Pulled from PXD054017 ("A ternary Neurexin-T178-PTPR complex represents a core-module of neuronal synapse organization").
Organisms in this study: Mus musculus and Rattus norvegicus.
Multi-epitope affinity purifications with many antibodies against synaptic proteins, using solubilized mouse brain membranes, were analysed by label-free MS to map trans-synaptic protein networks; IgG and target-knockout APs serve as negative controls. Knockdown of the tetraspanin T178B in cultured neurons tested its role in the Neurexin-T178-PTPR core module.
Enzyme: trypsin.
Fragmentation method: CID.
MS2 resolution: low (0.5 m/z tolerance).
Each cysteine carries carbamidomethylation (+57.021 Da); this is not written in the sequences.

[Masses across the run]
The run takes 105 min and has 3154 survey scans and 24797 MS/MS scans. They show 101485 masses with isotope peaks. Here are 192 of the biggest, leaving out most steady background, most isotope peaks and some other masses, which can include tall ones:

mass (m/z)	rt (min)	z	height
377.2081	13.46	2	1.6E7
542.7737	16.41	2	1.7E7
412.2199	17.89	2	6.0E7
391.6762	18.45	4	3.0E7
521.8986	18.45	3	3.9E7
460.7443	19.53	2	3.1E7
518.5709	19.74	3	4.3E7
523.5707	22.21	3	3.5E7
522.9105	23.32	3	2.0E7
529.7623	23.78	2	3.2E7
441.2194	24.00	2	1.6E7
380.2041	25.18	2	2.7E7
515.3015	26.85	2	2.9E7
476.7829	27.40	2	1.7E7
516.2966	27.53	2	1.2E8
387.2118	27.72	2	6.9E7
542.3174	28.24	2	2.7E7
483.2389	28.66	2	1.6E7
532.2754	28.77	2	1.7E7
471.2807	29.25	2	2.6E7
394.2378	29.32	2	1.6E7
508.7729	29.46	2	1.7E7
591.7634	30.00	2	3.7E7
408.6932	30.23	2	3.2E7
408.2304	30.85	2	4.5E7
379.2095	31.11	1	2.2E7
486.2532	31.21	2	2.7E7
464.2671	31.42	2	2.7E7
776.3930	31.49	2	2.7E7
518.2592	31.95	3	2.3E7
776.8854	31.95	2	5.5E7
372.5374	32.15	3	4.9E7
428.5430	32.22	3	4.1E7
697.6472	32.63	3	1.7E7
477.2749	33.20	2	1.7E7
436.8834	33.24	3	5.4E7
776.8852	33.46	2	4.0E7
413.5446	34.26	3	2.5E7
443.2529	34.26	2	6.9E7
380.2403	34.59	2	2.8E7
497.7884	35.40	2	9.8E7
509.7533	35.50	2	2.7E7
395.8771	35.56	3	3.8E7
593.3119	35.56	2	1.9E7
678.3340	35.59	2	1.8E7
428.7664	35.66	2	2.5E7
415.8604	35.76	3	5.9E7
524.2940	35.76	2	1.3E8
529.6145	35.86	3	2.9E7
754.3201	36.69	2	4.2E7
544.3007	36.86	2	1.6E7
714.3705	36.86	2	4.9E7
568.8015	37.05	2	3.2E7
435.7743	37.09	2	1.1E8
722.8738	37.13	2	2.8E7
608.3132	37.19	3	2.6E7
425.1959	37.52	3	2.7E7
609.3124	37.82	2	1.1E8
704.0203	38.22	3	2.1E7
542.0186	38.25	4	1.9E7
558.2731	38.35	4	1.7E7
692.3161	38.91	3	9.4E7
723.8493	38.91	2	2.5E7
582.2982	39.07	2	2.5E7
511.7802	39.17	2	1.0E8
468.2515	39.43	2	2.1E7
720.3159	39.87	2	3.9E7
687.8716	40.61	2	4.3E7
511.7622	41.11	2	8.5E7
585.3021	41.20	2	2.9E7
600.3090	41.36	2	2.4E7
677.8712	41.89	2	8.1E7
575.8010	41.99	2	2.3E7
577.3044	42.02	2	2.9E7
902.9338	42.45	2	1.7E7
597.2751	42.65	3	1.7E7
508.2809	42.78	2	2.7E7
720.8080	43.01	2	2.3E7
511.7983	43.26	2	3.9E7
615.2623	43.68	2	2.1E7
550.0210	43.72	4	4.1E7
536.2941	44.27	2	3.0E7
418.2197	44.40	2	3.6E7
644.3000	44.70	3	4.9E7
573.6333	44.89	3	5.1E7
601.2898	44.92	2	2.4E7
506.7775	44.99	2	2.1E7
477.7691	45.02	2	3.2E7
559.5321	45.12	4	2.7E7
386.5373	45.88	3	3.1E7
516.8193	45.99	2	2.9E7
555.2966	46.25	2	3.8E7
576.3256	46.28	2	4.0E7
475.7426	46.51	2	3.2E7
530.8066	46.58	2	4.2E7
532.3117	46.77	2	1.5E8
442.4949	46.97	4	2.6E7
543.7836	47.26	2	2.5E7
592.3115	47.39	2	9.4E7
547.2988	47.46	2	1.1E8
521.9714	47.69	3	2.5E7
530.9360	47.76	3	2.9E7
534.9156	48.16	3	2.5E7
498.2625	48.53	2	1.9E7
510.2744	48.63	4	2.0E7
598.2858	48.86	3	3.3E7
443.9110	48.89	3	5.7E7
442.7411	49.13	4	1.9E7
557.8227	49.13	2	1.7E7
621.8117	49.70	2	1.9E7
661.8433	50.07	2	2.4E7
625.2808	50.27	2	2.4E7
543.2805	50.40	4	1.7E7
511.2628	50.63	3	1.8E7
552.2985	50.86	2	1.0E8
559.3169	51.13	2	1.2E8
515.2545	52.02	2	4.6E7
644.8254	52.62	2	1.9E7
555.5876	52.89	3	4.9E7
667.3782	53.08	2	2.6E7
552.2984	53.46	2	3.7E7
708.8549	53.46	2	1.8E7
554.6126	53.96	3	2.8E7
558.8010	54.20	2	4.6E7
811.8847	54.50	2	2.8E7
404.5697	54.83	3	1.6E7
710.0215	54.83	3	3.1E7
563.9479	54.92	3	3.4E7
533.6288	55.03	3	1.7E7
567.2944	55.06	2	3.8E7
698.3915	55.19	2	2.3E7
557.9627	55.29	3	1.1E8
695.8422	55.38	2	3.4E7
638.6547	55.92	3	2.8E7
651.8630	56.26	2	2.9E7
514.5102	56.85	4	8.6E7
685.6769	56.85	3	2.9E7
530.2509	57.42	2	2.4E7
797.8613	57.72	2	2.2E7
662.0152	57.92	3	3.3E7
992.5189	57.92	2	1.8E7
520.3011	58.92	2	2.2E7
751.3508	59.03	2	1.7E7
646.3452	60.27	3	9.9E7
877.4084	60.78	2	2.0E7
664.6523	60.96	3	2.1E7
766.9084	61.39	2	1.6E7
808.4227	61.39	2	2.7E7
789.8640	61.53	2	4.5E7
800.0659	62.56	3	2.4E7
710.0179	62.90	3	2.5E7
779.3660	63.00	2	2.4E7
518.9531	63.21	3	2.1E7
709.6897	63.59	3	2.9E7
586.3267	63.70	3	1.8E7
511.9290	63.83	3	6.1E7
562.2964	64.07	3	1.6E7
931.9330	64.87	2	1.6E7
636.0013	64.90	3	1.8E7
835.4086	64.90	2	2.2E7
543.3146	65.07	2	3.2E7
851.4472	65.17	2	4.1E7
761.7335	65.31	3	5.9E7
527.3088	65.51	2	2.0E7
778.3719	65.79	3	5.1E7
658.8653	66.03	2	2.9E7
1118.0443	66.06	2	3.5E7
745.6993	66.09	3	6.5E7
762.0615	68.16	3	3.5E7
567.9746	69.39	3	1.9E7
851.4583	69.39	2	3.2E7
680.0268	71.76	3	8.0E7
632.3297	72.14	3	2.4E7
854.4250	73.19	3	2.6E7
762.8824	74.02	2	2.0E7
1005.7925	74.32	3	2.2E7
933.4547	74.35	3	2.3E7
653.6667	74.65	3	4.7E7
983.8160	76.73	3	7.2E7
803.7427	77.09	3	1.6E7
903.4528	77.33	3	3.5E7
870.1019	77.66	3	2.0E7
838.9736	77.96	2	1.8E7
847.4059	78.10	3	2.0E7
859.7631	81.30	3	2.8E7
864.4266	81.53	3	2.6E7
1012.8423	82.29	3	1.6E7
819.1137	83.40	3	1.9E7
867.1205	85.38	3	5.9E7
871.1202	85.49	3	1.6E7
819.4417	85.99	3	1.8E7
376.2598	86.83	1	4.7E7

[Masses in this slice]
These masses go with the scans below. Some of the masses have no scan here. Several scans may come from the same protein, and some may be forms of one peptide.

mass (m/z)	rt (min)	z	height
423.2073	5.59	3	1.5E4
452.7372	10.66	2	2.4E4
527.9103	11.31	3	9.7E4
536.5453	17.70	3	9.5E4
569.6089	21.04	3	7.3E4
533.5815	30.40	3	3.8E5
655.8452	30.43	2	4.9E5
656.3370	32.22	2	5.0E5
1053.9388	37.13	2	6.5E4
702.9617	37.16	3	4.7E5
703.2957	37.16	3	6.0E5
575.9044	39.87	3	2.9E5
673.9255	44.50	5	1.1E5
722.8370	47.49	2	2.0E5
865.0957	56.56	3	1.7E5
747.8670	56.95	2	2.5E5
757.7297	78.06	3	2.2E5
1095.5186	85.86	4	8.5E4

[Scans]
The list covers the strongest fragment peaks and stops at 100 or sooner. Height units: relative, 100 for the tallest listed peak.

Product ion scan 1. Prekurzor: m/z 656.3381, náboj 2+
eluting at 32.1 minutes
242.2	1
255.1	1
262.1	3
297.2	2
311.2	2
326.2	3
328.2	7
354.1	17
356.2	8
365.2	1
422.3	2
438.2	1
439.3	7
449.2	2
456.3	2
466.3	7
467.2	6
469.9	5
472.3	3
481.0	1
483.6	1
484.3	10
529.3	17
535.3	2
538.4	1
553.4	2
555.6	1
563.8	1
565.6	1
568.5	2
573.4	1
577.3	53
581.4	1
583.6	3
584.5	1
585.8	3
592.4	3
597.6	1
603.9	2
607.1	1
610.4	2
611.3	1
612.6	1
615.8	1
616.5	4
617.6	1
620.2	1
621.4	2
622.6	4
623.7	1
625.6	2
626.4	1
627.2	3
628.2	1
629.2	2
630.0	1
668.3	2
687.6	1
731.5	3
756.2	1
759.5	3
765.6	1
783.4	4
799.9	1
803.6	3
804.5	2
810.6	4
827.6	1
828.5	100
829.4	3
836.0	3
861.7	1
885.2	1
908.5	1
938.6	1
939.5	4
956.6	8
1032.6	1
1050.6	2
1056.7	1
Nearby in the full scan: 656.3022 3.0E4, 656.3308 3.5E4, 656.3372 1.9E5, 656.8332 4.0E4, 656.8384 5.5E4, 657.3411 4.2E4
Fragment matches: 262.1 (y2); 328.2 (a5); 356.2 (b5); 456.3 (a6); 466.3 (b6-H2O); 472.3 (y4); 484.3 (b6); 529.3 (y5); 592.4 (y12 2+); 731.5 (y7); 783.4 (b9); 810.6 (y8-H2O); 828.5 (y8); 829.4 (y8 13C); 939.5 (y9-NH3); 956.6 (y9)
Putative peptide: GAGGLQPSN(deam)GPISR
Probability correct: 0.99
Protein: Isoform 2 of Nectin-3 (Nectin3, Q9JLB9-2) (or a close relative)

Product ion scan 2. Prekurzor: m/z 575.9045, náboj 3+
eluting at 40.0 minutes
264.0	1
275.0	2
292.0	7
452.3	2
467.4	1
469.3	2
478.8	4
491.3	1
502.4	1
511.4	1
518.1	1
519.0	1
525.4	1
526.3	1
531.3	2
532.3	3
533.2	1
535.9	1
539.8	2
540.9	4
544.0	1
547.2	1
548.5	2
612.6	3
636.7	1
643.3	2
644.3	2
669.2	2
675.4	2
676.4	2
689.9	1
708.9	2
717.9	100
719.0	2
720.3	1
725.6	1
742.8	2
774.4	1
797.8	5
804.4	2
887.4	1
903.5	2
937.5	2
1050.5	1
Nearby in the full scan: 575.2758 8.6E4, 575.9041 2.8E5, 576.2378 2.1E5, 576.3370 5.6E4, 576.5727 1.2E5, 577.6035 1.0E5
Fragment matches: 292.0 (b2); 532.3 (y12 3+); 612.6 (y9 2+); 708.9 (y11-H2O 2+); 717.9 (y11 2+); 797.8 (y12 2+)
Putative peptide: MCPLYSQMCHQDR
Probability correct: 0.99
Protein: Isoform 2 of Nectin-3 (Nectin3, Q9JLB9-2) (or a close relative)

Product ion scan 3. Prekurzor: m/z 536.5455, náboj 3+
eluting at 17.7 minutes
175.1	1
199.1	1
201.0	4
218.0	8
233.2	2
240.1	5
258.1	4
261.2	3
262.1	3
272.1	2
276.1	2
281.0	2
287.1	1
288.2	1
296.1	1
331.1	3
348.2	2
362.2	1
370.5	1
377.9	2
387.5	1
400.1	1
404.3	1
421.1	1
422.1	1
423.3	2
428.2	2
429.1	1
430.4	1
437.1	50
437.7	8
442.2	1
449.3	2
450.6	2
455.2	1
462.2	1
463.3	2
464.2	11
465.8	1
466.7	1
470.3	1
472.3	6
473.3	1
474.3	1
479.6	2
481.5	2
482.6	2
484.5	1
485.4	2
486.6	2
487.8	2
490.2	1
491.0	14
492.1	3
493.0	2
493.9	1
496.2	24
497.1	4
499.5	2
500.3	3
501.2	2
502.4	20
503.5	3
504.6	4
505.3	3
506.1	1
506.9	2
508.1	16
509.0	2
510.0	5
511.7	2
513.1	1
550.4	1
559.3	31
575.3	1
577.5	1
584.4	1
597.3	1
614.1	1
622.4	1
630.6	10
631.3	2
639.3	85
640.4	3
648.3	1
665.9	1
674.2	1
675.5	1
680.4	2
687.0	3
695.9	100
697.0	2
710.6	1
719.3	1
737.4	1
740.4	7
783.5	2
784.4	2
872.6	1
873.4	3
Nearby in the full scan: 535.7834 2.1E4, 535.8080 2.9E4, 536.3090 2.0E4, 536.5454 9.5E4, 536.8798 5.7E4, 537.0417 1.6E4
Fragment matches: 218.0 (b2); 258.1 (y2-NH3); 331.1 (b3); 464.2 (y12 3+); 491.0 (b4); 492.1 (b4 13C); 559.3 (y10 2+); 630.6 (y11-H2O 2+ or y11-NH3 2+); 639.3 (y11 2+); 695.9 (y12 2+); 740.4 (y7)
Putative peptide: GCLCGCCPGHSSQK
Probability correct: 0.99
Protein: Isoform 12 of Potassium voltage-gated channel subfamily KQT member 2 (Kcnq2, Q9Z351-12) (or a close relative)

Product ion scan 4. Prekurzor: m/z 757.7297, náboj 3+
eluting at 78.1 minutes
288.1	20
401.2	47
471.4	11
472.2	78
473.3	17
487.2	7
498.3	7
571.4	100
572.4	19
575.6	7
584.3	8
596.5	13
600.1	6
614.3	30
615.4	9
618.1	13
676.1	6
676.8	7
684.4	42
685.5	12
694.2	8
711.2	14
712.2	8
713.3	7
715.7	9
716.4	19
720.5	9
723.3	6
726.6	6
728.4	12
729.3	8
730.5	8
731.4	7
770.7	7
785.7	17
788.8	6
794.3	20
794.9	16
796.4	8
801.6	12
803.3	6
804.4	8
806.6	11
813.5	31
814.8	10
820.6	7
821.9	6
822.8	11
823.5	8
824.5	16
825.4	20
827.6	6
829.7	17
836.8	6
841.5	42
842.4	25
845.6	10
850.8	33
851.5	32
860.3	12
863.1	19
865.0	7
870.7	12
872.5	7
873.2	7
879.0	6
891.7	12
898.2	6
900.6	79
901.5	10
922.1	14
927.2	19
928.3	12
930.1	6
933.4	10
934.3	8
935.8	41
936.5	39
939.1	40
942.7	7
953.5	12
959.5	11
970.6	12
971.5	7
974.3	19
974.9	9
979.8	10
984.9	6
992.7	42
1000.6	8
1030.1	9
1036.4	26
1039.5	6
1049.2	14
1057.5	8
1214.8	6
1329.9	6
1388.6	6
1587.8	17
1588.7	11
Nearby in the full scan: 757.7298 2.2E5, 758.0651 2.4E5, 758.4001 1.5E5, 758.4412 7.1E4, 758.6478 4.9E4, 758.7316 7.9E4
Fragment matches: 288.1 (y2); 401.2 (y3 or b4); 472.2 (y4); 473.3 (y4 13C); 498.3 (b5-NH3); 571.4 (y5); 572.4 (y5 13C); 614.3 (b6); 615.4 (b6 13C); 684.4 (y6); 685.5 (y6 13C); 728.4 (b7); 794.3 (b14 2+); 813.5 (y7); 823.5 (b8-H2O); 824.5 (b8-NH3); 829.7 (y14 2+); 841.5 (b8); 842.4 (b8 13C); 850.8 (b15 2+); 879.0 (y15 2+); 900.6 (b16 2+); 935.8 (b17 2+ or y16 2+); 953.5 (b9-NH3); 970.6 (b9 or y17-H2O 2+); 979.8 (y17 2+); 992.7 (b18 2+); 1036.4 (y18 2+); 1039.5 (y9-H2O); 1049.2 (b19 2+); 1057.5 (y9); 1587.8 (b14); 1588.7 (b14 13C)
Putative peptide: SLLSNVNIEDEDEELVAIIR
Probability correct: 0.99
Protein: Calmodulin-regulated spectrin-associated protein 1 (Camsap1, A2AHC3)

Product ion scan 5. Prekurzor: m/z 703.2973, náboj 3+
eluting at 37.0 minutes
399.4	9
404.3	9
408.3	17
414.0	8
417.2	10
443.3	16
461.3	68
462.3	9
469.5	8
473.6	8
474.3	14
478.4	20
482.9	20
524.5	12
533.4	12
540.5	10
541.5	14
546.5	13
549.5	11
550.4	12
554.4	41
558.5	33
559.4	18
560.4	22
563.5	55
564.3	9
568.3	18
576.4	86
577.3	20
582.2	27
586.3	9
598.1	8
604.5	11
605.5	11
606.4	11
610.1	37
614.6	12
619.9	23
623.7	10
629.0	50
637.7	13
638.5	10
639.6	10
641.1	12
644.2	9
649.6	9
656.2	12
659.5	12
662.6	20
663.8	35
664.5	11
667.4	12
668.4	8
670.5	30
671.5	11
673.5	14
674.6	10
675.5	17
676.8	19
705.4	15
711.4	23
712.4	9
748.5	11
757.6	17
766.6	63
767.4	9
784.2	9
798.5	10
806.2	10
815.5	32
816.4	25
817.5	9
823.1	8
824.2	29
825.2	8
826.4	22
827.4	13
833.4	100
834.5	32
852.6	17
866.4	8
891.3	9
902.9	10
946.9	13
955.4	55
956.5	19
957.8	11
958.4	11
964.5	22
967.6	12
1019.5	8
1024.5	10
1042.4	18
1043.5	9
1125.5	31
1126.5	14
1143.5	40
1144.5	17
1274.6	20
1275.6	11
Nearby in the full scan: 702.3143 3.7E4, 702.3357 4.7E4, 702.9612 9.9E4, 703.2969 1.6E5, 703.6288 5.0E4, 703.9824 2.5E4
Fragment matches: 404.3 (y3); 414.0 (b6 2+); 443.3 (y4-H2O); 461.3 (y4); 462.3 (y4 13C); 469.5 (b7-H2O 2+); 478.4 (b7 2+); 482.9 (y8 2+); 533.4 (y9 2+); 563.5 (b9-H2O 2+); 576.4 (y5); 577.3 (y5 13C); 582.2 (b4); 629.0 (b10-H2O 2+); 705.4 (y6); 711.4 (b5); 712.4 (b5 13C); 766.6 (b12 2+); 826.4 (b6); 827.4 (b6 13C); 833.4 (y7); 834.5 (y7 13C); 852.6 (b14 2+); 955.4 (b7); 956.5 (b7 13C); 964.5 (y8); 1042.4 (b8); 1043.5 (b8 13C); 1125.5 (b9-H2O); 1126.5 (b9-H2O 13C); 1143.5 (b9); 1144.5 (b9 13C); 1274.6 (b10); 1275.6 (b10 13C)
Putative peptide: RFDYEDESTMQEDGTQR isolated at M+1
Probability correct: 0.99
Protein: Isoform 2 of Nectin-3 (Nectin3, Q9JLB9-2) (or a close relative)

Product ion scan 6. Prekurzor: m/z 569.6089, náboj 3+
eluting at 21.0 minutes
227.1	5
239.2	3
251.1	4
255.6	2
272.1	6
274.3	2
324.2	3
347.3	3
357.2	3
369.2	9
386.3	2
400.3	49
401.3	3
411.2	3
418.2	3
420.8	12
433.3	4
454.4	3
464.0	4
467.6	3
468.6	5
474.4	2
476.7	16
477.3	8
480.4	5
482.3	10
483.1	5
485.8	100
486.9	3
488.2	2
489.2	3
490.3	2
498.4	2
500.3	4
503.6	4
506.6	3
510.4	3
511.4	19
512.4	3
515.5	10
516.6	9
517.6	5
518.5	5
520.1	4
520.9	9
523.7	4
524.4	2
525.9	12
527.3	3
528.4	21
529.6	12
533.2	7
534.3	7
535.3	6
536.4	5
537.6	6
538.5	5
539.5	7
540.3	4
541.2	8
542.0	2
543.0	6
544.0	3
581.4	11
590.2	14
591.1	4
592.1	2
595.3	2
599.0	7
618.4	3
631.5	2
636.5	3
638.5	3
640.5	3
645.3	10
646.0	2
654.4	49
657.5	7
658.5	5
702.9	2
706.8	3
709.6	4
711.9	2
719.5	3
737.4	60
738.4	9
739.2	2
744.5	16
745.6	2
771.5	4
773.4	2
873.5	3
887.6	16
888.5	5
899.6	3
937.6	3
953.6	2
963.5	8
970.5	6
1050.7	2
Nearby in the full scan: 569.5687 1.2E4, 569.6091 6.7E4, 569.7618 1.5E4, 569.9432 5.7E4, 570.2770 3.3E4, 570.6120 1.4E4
Fragment matches: 369.2 (b7 2+); 400.3 (y4); 401.3 (y4 13C); 482.3 (b9 2+); 485.8 (y9 2+); 511.4 (b5); 512.4 (b5 13C); 525.9 (b10 2+); 528.4 (y5); 581.4 (b11-H2O 2+); 645.3 (b12-H2O 2+); 654.4 (b12 2+); 711.9 (y13 2+); 737.4 (b7); 744.5 (y7); 745.6 (y7 13C); 873.5 (y8); 963.5 (b9); 970.5 (y9)
Putative peptide: AGRPEPEPESEQPAGR
Probability correct: 0.99
Protein: ubiquitinyl hydrolase 1 (Usp31, E9Q6Y8)

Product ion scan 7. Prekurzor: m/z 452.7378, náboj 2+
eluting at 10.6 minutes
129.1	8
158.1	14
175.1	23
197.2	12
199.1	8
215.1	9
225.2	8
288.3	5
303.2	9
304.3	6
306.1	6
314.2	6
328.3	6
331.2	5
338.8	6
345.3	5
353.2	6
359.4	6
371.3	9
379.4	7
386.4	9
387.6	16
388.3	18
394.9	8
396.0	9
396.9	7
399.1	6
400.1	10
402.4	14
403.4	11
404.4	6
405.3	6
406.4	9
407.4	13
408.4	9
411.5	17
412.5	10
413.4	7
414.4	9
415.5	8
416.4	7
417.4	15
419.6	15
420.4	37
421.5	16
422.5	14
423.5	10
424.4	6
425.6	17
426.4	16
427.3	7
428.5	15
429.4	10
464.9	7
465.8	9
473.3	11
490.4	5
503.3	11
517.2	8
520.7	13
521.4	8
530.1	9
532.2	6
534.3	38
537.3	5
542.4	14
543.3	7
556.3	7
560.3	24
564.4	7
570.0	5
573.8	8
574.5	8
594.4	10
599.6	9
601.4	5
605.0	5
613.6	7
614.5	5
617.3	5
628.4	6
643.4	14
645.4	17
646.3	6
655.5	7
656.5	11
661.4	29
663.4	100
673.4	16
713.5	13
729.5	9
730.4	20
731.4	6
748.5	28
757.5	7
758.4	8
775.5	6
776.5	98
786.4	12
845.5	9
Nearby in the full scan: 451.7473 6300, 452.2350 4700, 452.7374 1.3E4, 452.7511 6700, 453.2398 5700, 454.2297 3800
Fragment matches: 175.1 (y1); 225.2 (b2-NH3); 288.3 (y2-H2O); 306.1 (y2); 353.2 (b3-H2O); 371.3 (b3); 420.4 (y3); 534.3 (y4); 663.4 (y5); 730.4 (b6); 731.4 (b6 13C); 758.4 (y6-H2O); 776.5 (y6)
Putative peptide: KLENNMR
Probability correct: 0.99
Protein: Glutamate receptor ionotropic, delta-2 (Grid2, Q61625)

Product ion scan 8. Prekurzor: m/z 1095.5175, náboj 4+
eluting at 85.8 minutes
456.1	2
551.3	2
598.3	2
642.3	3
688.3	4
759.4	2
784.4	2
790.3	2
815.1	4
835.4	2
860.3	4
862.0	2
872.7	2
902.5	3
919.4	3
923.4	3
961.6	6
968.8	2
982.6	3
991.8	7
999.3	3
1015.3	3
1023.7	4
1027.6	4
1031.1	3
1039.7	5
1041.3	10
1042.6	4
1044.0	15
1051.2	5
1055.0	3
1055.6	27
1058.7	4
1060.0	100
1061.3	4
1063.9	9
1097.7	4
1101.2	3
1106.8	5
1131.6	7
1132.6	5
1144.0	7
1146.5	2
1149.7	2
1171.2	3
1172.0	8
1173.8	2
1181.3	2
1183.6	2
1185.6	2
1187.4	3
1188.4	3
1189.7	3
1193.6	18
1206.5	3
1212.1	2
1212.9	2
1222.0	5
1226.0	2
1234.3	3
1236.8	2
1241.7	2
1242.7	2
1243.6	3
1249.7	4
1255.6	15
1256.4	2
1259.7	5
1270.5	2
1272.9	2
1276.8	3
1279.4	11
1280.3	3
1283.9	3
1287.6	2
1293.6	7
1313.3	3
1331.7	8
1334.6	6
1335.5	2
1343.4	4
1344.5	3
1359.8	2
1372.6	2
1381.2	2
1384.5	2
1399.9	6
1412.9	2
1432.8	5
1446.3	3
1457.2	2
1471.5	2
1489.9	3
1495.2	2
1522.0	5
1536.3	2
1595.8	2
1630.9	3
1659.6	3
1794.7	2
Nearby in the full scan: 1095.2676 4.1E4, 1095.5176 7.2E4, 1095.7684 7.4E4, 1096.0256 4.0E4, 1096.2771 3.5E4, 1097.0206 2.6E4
Fragment matches: 551.3 (y4); 688.3 (y5); 759.4 (y6); 784.4 (b7-NH3); 961.6 (y8); 1041.3 (y18 2+); 1063.9 (y27 3+); 1097.7 (y19 2+); 1131.6 (y10); 1132.6 (y10 13C); 1171.2 (y20 2+); 1193.6 (y31 3+); 1241.7 (y11-H2O); 1255.6 (y32 3+); 1259.7 (y11); 1279.4 (y22 2+); 1331.7 (y34 3+); 1399.9 (y24 2+); 1522.0 (y26 2+)
Putative peptide: AAPFNNWMEGAM(ox)EDLQDTFIVHTIEEIQGLTTAHEQFK isolated at M+1
Probability correct: 0.85
Protein: Alpha-actinin-1 (Actn1, Q7TPR4)

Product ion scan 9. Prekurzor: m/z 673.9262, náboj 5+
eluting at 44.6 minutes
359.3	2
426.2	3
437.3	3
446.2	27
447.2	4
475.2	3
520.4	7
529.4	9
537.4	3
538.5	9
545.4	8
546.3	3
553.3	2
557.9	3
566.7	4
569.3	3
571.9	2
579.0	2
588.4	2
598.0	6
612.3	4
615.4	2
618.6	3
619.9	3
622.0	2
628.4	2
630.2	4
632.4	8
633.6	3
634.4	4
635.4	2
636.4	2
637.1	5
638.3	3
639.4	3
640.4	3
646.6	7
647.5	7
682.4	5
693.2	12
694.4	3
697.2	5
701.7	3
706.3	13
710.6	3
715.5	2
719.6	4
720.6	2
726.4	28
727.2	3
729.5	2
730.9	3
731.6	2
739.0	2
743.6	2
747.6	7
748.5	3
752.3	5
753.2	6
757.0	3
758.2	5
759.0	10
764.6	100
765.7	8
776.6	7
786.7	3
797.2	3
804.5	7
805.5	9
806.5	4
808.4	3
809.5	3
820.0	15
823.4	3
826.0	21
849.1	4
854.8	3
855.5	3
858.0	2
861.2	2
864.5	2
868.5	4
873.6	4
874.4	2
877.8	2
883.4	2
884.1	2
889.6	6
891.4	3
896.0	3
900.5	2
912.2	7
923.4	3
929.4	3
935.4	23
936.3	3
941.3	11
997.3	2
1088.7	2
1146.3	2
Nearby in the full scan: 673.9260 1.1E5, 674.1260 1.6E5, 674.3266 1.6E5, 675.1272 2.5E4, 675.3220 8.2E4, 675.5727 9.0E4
Fragment matches: 359.3 (y3); 446.2 (y4); 447.2 (y4 13C); 538.5 (y11 2+); 545.4 (y5); 546.3 (y5 13C); 632.4 (y6); 633.6 (y6 13C); 682.4 (b6); 693.2 (b19 3+); 726.4 (b20 3+); 764.6 (b21 3+); 804.5 (y8); 826.0 (b23 3+); 891.4 (y9); 941.3 (b27 3+)
Putative peptide: NRPVSQPTSFALHHAASCDVDPSSGDSVSLAR
Probability correct: 0.90
Protein: Calmodulin-regulated spectrin-associated protein 1 (Camsap1, A2AHC3)

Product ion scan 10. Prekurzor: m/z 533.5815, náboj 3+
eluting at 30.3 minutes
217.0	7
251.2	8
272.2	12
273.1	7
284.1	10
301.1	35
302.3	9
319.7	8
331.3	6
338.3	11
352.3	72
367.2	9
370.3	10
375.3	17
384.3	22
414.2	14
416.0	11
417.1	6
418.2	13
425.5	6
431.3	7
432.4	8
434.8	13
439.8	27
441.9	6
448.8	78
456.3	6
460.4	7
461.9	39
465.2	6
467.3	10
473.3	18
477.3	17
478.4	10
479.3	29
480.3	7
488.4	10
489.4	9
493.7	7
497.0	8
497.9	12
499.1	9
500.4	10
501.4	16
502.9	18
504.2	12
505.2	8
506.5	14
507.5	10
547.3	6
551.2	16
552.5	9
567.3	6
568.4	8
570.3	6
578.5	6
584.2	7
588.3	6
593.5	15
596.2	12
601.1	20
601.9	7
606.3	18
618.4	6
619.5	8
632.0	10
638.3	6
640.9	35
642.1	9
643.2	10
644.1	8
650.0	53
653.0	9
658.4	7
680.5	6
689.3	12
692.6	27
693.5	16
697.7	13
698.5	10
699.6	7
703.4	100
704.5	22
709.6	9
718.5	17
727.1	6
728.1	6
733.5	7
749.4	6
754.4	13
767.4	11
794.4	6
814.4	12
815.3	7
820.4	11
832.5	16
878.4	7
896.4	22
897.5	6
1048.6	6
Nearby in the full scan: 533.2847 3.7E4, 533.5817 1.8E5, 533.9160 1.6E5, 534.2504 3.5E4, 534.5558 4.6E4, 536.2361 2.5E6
Fragment matches: 301.1 (b2); 319.7 (b5 2+); 352.3 (y6 2+); 375.3 (b6-H2O 2+ or b9 3+); 384.3 (b6 2+); 414.2 (b3); 448.8 (b7 2+); 477.3 (y4); 488.4 (b8-H2O 2+); 551.2 (b4); 588.3 (y5-H2O); 593.5 (y10 2+); 606.3 (y5); 638.3 (b5); 640.9 (y11-H2O 2+); 650.0 (y11 2+); 698.5 (b11 2+); 703.4 (y6); 704.5 (y6 13C); 718.5 (y12 2+); 727.1 (b12 2+); 749.4 (b6-H2O); 767.4 (b6); 832.5 (y7); 878.4 (b7-H2O); 896.4 (b7); 897.5 (b7 13C); 1048.6 (y9)
Putative peptide: YHLHSEEPECLGK
Probability correct: 0.99
Protein: Calmodulin-regulated spectrin-associated protein 1 (Camsap1, A2AHC3)

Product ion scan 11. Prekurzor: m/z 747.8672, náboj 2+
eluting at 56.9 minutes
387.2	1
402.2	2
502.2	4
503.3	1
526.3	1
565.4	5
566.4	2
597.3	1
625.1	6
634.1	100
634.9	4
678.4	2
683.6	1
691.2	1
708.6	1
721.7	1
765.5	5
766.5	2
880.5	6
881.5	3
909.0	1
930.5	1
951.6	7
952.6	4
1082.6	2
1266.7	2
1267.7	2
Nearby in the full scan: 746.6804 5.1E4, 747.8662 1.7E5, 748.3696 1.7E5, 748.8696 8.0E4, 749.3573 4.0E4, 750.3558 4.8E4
Fragment matches: 402.2 (y3); 526.3 (b5-H2O); 565.4 (y4); 566.4 (y4 13C); 597.3 (b6-H2O); 625.1 (y11-H2O 2+); 634.1 (y11 2+); 678.4 (y5); 765.5 (y6); 766.5 (y6 13C); 880.5 (y7); 881.5 (y7 13C); 930.5 (b9); 951.6 (y8); 952.6 (y8 13C)
Putative peptide: EVPSMADSLYNIR
Probability correct: 0.99
Protein: Calmodulin-regulated spectrin-associated protein 1 (Camsap1, A2AHC3)

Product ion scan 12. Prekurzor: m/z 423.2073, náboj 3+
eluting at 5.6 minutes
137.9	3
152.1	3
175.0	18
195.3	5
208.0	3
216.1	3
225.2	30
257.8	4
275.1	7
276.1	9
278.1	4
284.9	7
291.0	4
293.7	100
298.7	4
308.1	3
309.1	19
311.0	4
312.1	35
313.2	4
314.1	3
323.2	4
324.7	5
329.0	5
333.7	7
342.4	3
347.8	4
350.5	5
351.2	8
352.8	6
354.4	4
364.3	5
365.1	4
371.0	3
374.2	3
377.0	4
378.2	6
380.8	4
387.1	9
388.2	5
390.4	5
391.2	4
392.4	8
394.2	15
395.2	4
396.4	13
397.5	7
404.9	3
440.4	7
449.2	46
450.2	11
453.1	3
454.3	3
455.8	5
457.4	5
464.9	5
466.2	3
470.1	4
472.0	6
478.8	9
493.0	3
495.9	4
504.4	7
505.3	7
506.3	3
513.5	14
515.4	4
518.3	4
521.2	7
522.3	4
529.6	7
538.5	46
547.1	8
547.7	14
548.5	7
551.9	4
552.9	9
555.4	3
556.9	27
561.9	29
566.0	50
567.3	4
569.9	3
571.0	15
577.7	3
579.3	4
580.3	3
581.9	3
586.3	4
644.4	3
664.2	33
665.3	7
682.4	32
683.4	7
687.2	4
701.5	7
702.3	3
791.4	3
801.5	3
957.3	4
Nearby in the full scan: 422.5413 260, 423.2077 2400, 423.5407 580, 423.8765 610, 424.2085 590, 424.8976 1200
Fragment matches: 175.0 (y1); 225.2 (b2); 293.7 (y4 2+); 312.1 (y2); 351.2 (y5 2+); 449.2 (y3); 450.2 (y3 13C); 454.3 (b4); 478.8 (b8 2+); 538.5 (b9-H2O 2+); 547.7 (b9 2+); 556.9 (y9-H2O 2+); 566.0 (y9 2+); 567.3 (b5); 586.3 (y4); 664.2 (b6-H2O); 665.3 (b6-H2O 13C); 682.4 (b6); 683.4 (b6 13C)
Putative peptide: HSQTIDHHHR
Probability correct: 0.99
Protein: Regulating synaptic membrane exocytosis 2 (Rims2, D9HP81)

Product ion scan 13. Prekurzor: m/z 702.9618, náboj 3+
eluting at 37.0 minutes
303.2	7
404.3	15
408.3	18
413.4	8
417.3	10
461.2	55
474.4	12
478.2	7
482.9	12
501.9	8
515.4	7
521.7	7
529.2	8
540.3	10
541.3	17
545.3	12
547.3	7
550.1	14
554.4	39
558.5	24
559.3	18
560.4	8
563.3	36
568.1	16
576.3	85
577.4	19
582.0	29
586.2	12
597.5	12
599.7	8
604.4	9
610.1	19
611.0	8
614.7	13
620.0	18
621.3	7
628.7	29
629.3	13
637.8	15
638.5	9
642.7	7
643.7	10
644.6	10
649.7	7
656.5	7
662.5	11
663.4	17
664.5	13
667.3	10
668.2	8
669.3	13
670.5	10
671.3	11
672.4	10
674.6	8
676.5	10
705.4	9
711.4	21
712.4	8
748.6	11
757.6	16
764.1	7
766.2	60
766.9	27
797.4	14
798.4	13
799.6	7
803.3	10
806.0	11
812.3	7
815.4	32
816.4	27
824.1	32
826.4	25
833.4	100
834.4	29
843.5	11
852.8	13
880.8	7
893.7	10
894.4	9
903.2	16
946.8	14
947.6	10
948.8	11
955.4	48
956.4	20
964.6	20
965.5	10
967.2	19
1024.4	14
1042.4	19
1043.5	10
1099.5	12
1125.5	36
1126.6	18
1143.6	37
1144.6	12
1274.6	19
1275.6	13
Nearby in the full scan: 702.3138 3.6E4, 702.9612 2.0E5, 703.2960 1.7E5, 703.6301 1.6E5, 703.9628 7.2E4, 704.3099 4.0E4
Fragment matches: 303.2 (y2); 404.3 (y3); 461.2 (y4); 478.2 (b7 2+); 482.9 (y8 2+); 521.7 (b8 2+); 563.3 (b9-H2O 2+); 576.3 (y5); 577.4 (y5 13C); 637.8 (b10 2+); 705.4 (y6); 711.4 (b5); 712.4 (b5 13C); 766.2 (b12 2+); 824.1 (b13 2+); 826.4 (b6); 833.4 (y7); 834.4 (y7 13C); 955.4 (b7); 956.4 (b7 13C); 967.2 (b16 2+ or y16-H2O 2+); 1024.4 (b8-H2O); 1042.4 (b8); 1043.5 (b8 13C); 1125.5 (b9-H2O); 1126.6 (b9-H2O 13C); 1143.6 (b9); 1144.6 (b9 13C); 1274.6 (b10); 1275.6 (b10 13C)
Putative peptide: RFDYEDESTMQEDGTQR
Probability correct: 0.99
Protein: Isoform 2 of Nectin-3 (Nectin3, Q9JLB9-2) (or a close relative)

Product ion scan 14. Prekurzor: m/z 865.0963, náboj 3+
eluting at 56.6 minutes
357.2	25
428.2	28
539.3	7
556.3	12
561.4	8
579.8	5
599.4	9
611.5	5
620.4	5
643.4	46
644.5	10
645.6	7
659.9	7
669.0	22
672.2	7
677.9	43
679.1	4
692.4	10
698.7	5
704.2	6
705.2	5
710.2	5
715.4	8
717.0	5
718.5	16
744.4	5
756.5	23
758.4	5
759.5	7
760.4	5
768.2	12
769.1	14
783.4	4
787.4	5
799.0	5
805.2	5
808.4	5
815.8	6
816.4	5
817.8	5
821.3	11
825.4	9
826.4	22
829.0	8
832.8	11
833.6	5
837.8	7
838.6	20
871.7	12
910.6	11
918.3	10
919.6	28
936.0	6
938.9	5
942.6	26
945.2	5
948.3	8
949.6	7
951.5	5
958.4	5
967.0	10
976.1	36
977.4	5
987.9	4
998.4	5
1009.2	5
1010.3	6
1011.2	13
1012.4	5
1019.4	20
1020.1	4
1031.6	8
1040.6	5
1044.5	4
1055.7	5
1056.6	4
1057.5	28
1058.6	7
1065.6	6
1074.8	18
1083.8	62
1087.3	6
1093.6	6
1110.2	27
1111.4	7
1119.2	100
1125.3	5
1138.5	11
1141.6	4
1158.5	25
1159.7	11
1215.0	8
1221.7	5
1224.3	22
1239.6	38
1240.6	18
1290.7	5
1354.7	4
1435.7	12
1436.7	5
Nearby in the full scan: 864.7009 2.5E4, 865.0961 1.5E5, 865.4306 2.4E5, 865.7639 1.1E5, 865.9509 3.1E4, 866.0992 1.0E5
Fragment matches: 357.2 (y3); 428.2 (y4); 556.3 (y5); 561.4 (b5); 643.4 (y6); 644.5 (y6 13C); 669.0 (b12 2+ or y13-H2O 2+); 677.9 (y13 2+); 692.4 (b6); 718.5 (b13 2+); 756.5 (y7); 769.1 (b14 2+); 821.3 (b7); 826.4 (b15 2+); 871.7 (y8); 910.6 (b17-H2O 2+); 919.6 (b17 2+); 942.6 (y9); 951.5 (y18 2+); 967.0 (b18-H2O 2+); 976.1 (b18 2+); 1019.4 (b19 2+); 1040.6 (y10-NH3); 1057.5 (y10); 1058.6 (y10 13C); 1083.8 (b20 2+); 1110.2 (b21-H2O 2+); 1119.2 (b21 2+); 1138.5 (b10); 1158.5 (y11); 1159.7 (y11 13C); 1224.3 (b23 2+ or y23-H2O 2+); 1239.6 (b11); 1240.6 (b11 13C); 1354.7 (y13); 1435.7 (b13); 1436.7 (b13 13C)
Putative peptide: KGIYVMESDDTPVTDADLSQAPIK
Probability correct: 0.99
Protein: Calmodulin-regulated spectrin-associated protein 1 (Camsap1, A2AHC3)

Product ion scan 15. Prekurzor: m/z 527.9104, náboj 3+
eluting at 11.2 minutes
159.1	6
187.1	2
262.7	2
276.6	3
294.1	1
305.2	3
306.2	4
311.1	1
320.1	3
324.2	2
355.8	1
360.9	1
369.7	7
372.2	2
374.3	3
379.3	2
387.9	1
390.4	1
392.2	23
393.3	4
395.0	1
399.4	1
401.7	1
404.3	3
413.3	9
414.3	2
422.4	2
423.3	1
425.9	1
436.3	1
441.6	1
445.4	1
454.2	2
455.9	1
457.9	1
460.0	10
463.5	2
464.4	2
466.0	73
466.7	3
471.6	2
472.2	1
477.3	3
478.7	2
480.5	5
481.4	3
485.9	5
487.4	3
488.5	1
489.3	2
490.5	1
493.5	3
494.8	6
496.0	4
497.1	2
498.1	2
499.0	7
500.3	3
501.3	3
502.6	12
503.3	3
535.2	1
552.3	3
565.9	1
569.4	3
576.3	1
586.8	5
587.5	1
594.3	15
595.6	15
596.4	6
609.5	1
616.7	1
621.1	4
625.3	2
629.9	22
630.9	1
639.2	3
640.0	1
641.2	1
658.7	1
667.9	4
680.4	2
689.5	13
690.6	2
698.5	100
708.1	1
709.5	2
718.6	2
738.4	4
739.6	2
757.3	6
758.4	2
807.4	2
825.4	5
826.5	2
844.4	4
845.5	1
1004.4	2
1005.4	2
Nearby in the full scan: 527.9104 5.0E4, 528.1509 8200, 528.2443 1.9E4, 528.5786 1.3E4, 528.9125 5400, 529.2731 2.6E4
Fragment matches: 159.1 (a2); 187.1 (b2); 305.2 (y3); 306.2 (b3-H2O); 374.3 (y4-H2O); 379.3 (y7 2+); 392.2 (y4); 393.3 (y4 13C); 413.3 (b7 2+); 460.0 (y12-H2O 3+); 466.0 (y12 3+); 487.4 (y9 2+); 494.8 (b8 2+); 594.3 (y6); 595.6 (b10 2+); 629.9 (y11 2+); 667.9 (b12 2+); 689.5 (y12-H2O 2+); 698.5 (y12 2+); 738.4 (b6); 739.6 (b6 13C); 757.3 (y7); 758.4 (y7 13C); 807.4 (b7-H2O); 825.4 (b7); 826.5 (b7 13C); 844.4 (y8); 845.5 (y8 13C)
Putative peptide: SVHREESYSDSGTK
Probability correct: 0.99
Protein: Calmodulin-regulated spectrin-associated protein 1 (Camsap1, A2AHC3)

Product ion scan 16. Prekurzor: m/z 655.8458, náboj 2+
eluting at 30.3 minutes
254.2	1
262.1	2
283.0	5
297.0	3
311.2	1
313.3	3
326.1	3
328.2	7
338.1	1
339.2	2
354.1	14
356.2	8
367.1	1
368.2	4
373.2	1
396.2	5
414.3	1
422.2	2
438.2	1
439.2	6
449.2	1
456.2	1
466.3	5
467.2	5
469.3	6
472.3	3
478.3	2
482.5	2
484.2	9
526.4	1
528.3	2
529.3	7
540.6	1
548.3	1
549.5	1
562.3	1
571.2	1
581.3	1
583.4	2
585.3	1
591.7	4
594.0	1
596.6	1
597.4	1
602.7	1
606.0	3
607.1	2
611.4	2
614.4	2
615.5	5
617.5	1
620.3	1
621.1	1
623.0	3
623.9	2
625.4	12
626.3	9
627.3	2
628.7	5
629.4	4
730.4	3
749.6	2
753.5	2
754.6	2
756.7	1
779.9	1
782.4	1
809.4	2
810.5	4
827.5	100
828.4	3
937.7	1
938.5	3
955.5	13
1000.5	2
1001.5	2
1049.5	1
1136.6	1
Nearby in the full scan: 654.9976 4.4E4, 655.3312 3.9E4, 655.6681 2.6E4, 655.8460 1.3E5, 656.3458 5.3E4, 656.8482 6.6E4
Compared with scan 1, the neutral mass is about 0.98 Da lighter. Shared peaks include that scan's b5, b6, y4 and y5.
Fragment matches: 328.2 (a5); 356.2 (b5); 466.3 (b6-H2O); 472.3 (y4); 478.3 (y9 2+); 484.2 (b6); 529.3 (y5); 625.4 (y6-H2O); 730.4 (y7); 809.4 (y8-H2O); 810.5 (y8-NH3); 827.5 (y8); 828.4 (y8 13C); 938.5 (y9-NH3); 955.5 (y9)
Putative peptide: GAGGLQPSNGPISR
Probability correct: 0.99
Protein: Isoform 2 of Nectin-3 (Nectin3, Q9JLB9-2) (or a close relative)

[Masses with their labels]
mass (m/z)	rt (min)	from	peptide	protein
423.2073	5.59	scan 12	HSQTIDHHHR	Rims2
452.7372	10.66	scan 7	KLENNMR	Grid2
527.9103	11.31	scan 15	SVHREESYSDSGTK	Camsap1
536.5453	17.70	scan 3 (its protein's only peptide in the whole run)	GCLCGCCPGHSSQK	Kcnq2 (or a close relative) (rests on one peptide)
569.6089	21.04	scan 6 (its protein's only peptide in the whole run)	AGRPEPEPESEQPAGR	Usp31 (rests on one peptide)
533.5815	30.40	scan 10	YHLHSEEPECLGK	Camsap1
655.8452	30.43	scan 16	GAGGLQPSNGPISR	Nectin3 (or a close relative)
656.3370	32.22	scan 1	GAGGLQPSN(deam)GPISR	Nectin3 (or a close relative)
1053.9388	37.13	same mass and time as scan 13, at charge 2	RFDYEDESTMQEDGTQR	Nectin3 (or a close relative)
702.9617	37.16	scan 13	RFDYEDESTMQEDGTQR	Nectin3 (or a close relative)
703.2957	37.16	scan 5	RFDYEDESTMQEDGTQR isolated at M+1	Nectin3 (or a close relative)
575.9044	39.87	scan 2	MCPLYSQMCHQDR	Nectin3 (or a close relative)
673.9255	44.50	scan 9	NRPVSQPTSFALHHAASCDVDPSSGDSVSLAR	Camsap1
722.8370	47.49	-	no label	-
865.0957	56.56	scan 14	KGIYVMESDDTPVTDADLSQAPIK	Camsap1
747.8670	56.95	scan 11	EVPSMADSLYNIR	Camsap1
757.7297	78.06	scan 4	SLLSNVNIEDEDEELVAIIR	Camsap1
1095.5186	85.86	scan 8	AAPFNNWMEGAM(ox)EDLQDTFIVHTIEEIQGLTTAHEQFK isolated at M+1	Actn1

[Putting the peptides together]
- Scans 1, 2, 5, 13 and 16: 3 peptides of Isoform 2 of Nectin-3 (Nectin3, Q9JLB9-2). These scans cover residues 445-488 of its 510 residues. Each could also come from a close relative.
- Scans 4, 9, 10, 11, 14 and 15: 6 peptides of Calmodulin-regulated spectrin-associated protein 1 (Camsap1, A2AHC3). These scans cover residues 116-139, 274-286, 397-409, 465-496, 527-546 and 1353-1366 of its 1581 residues.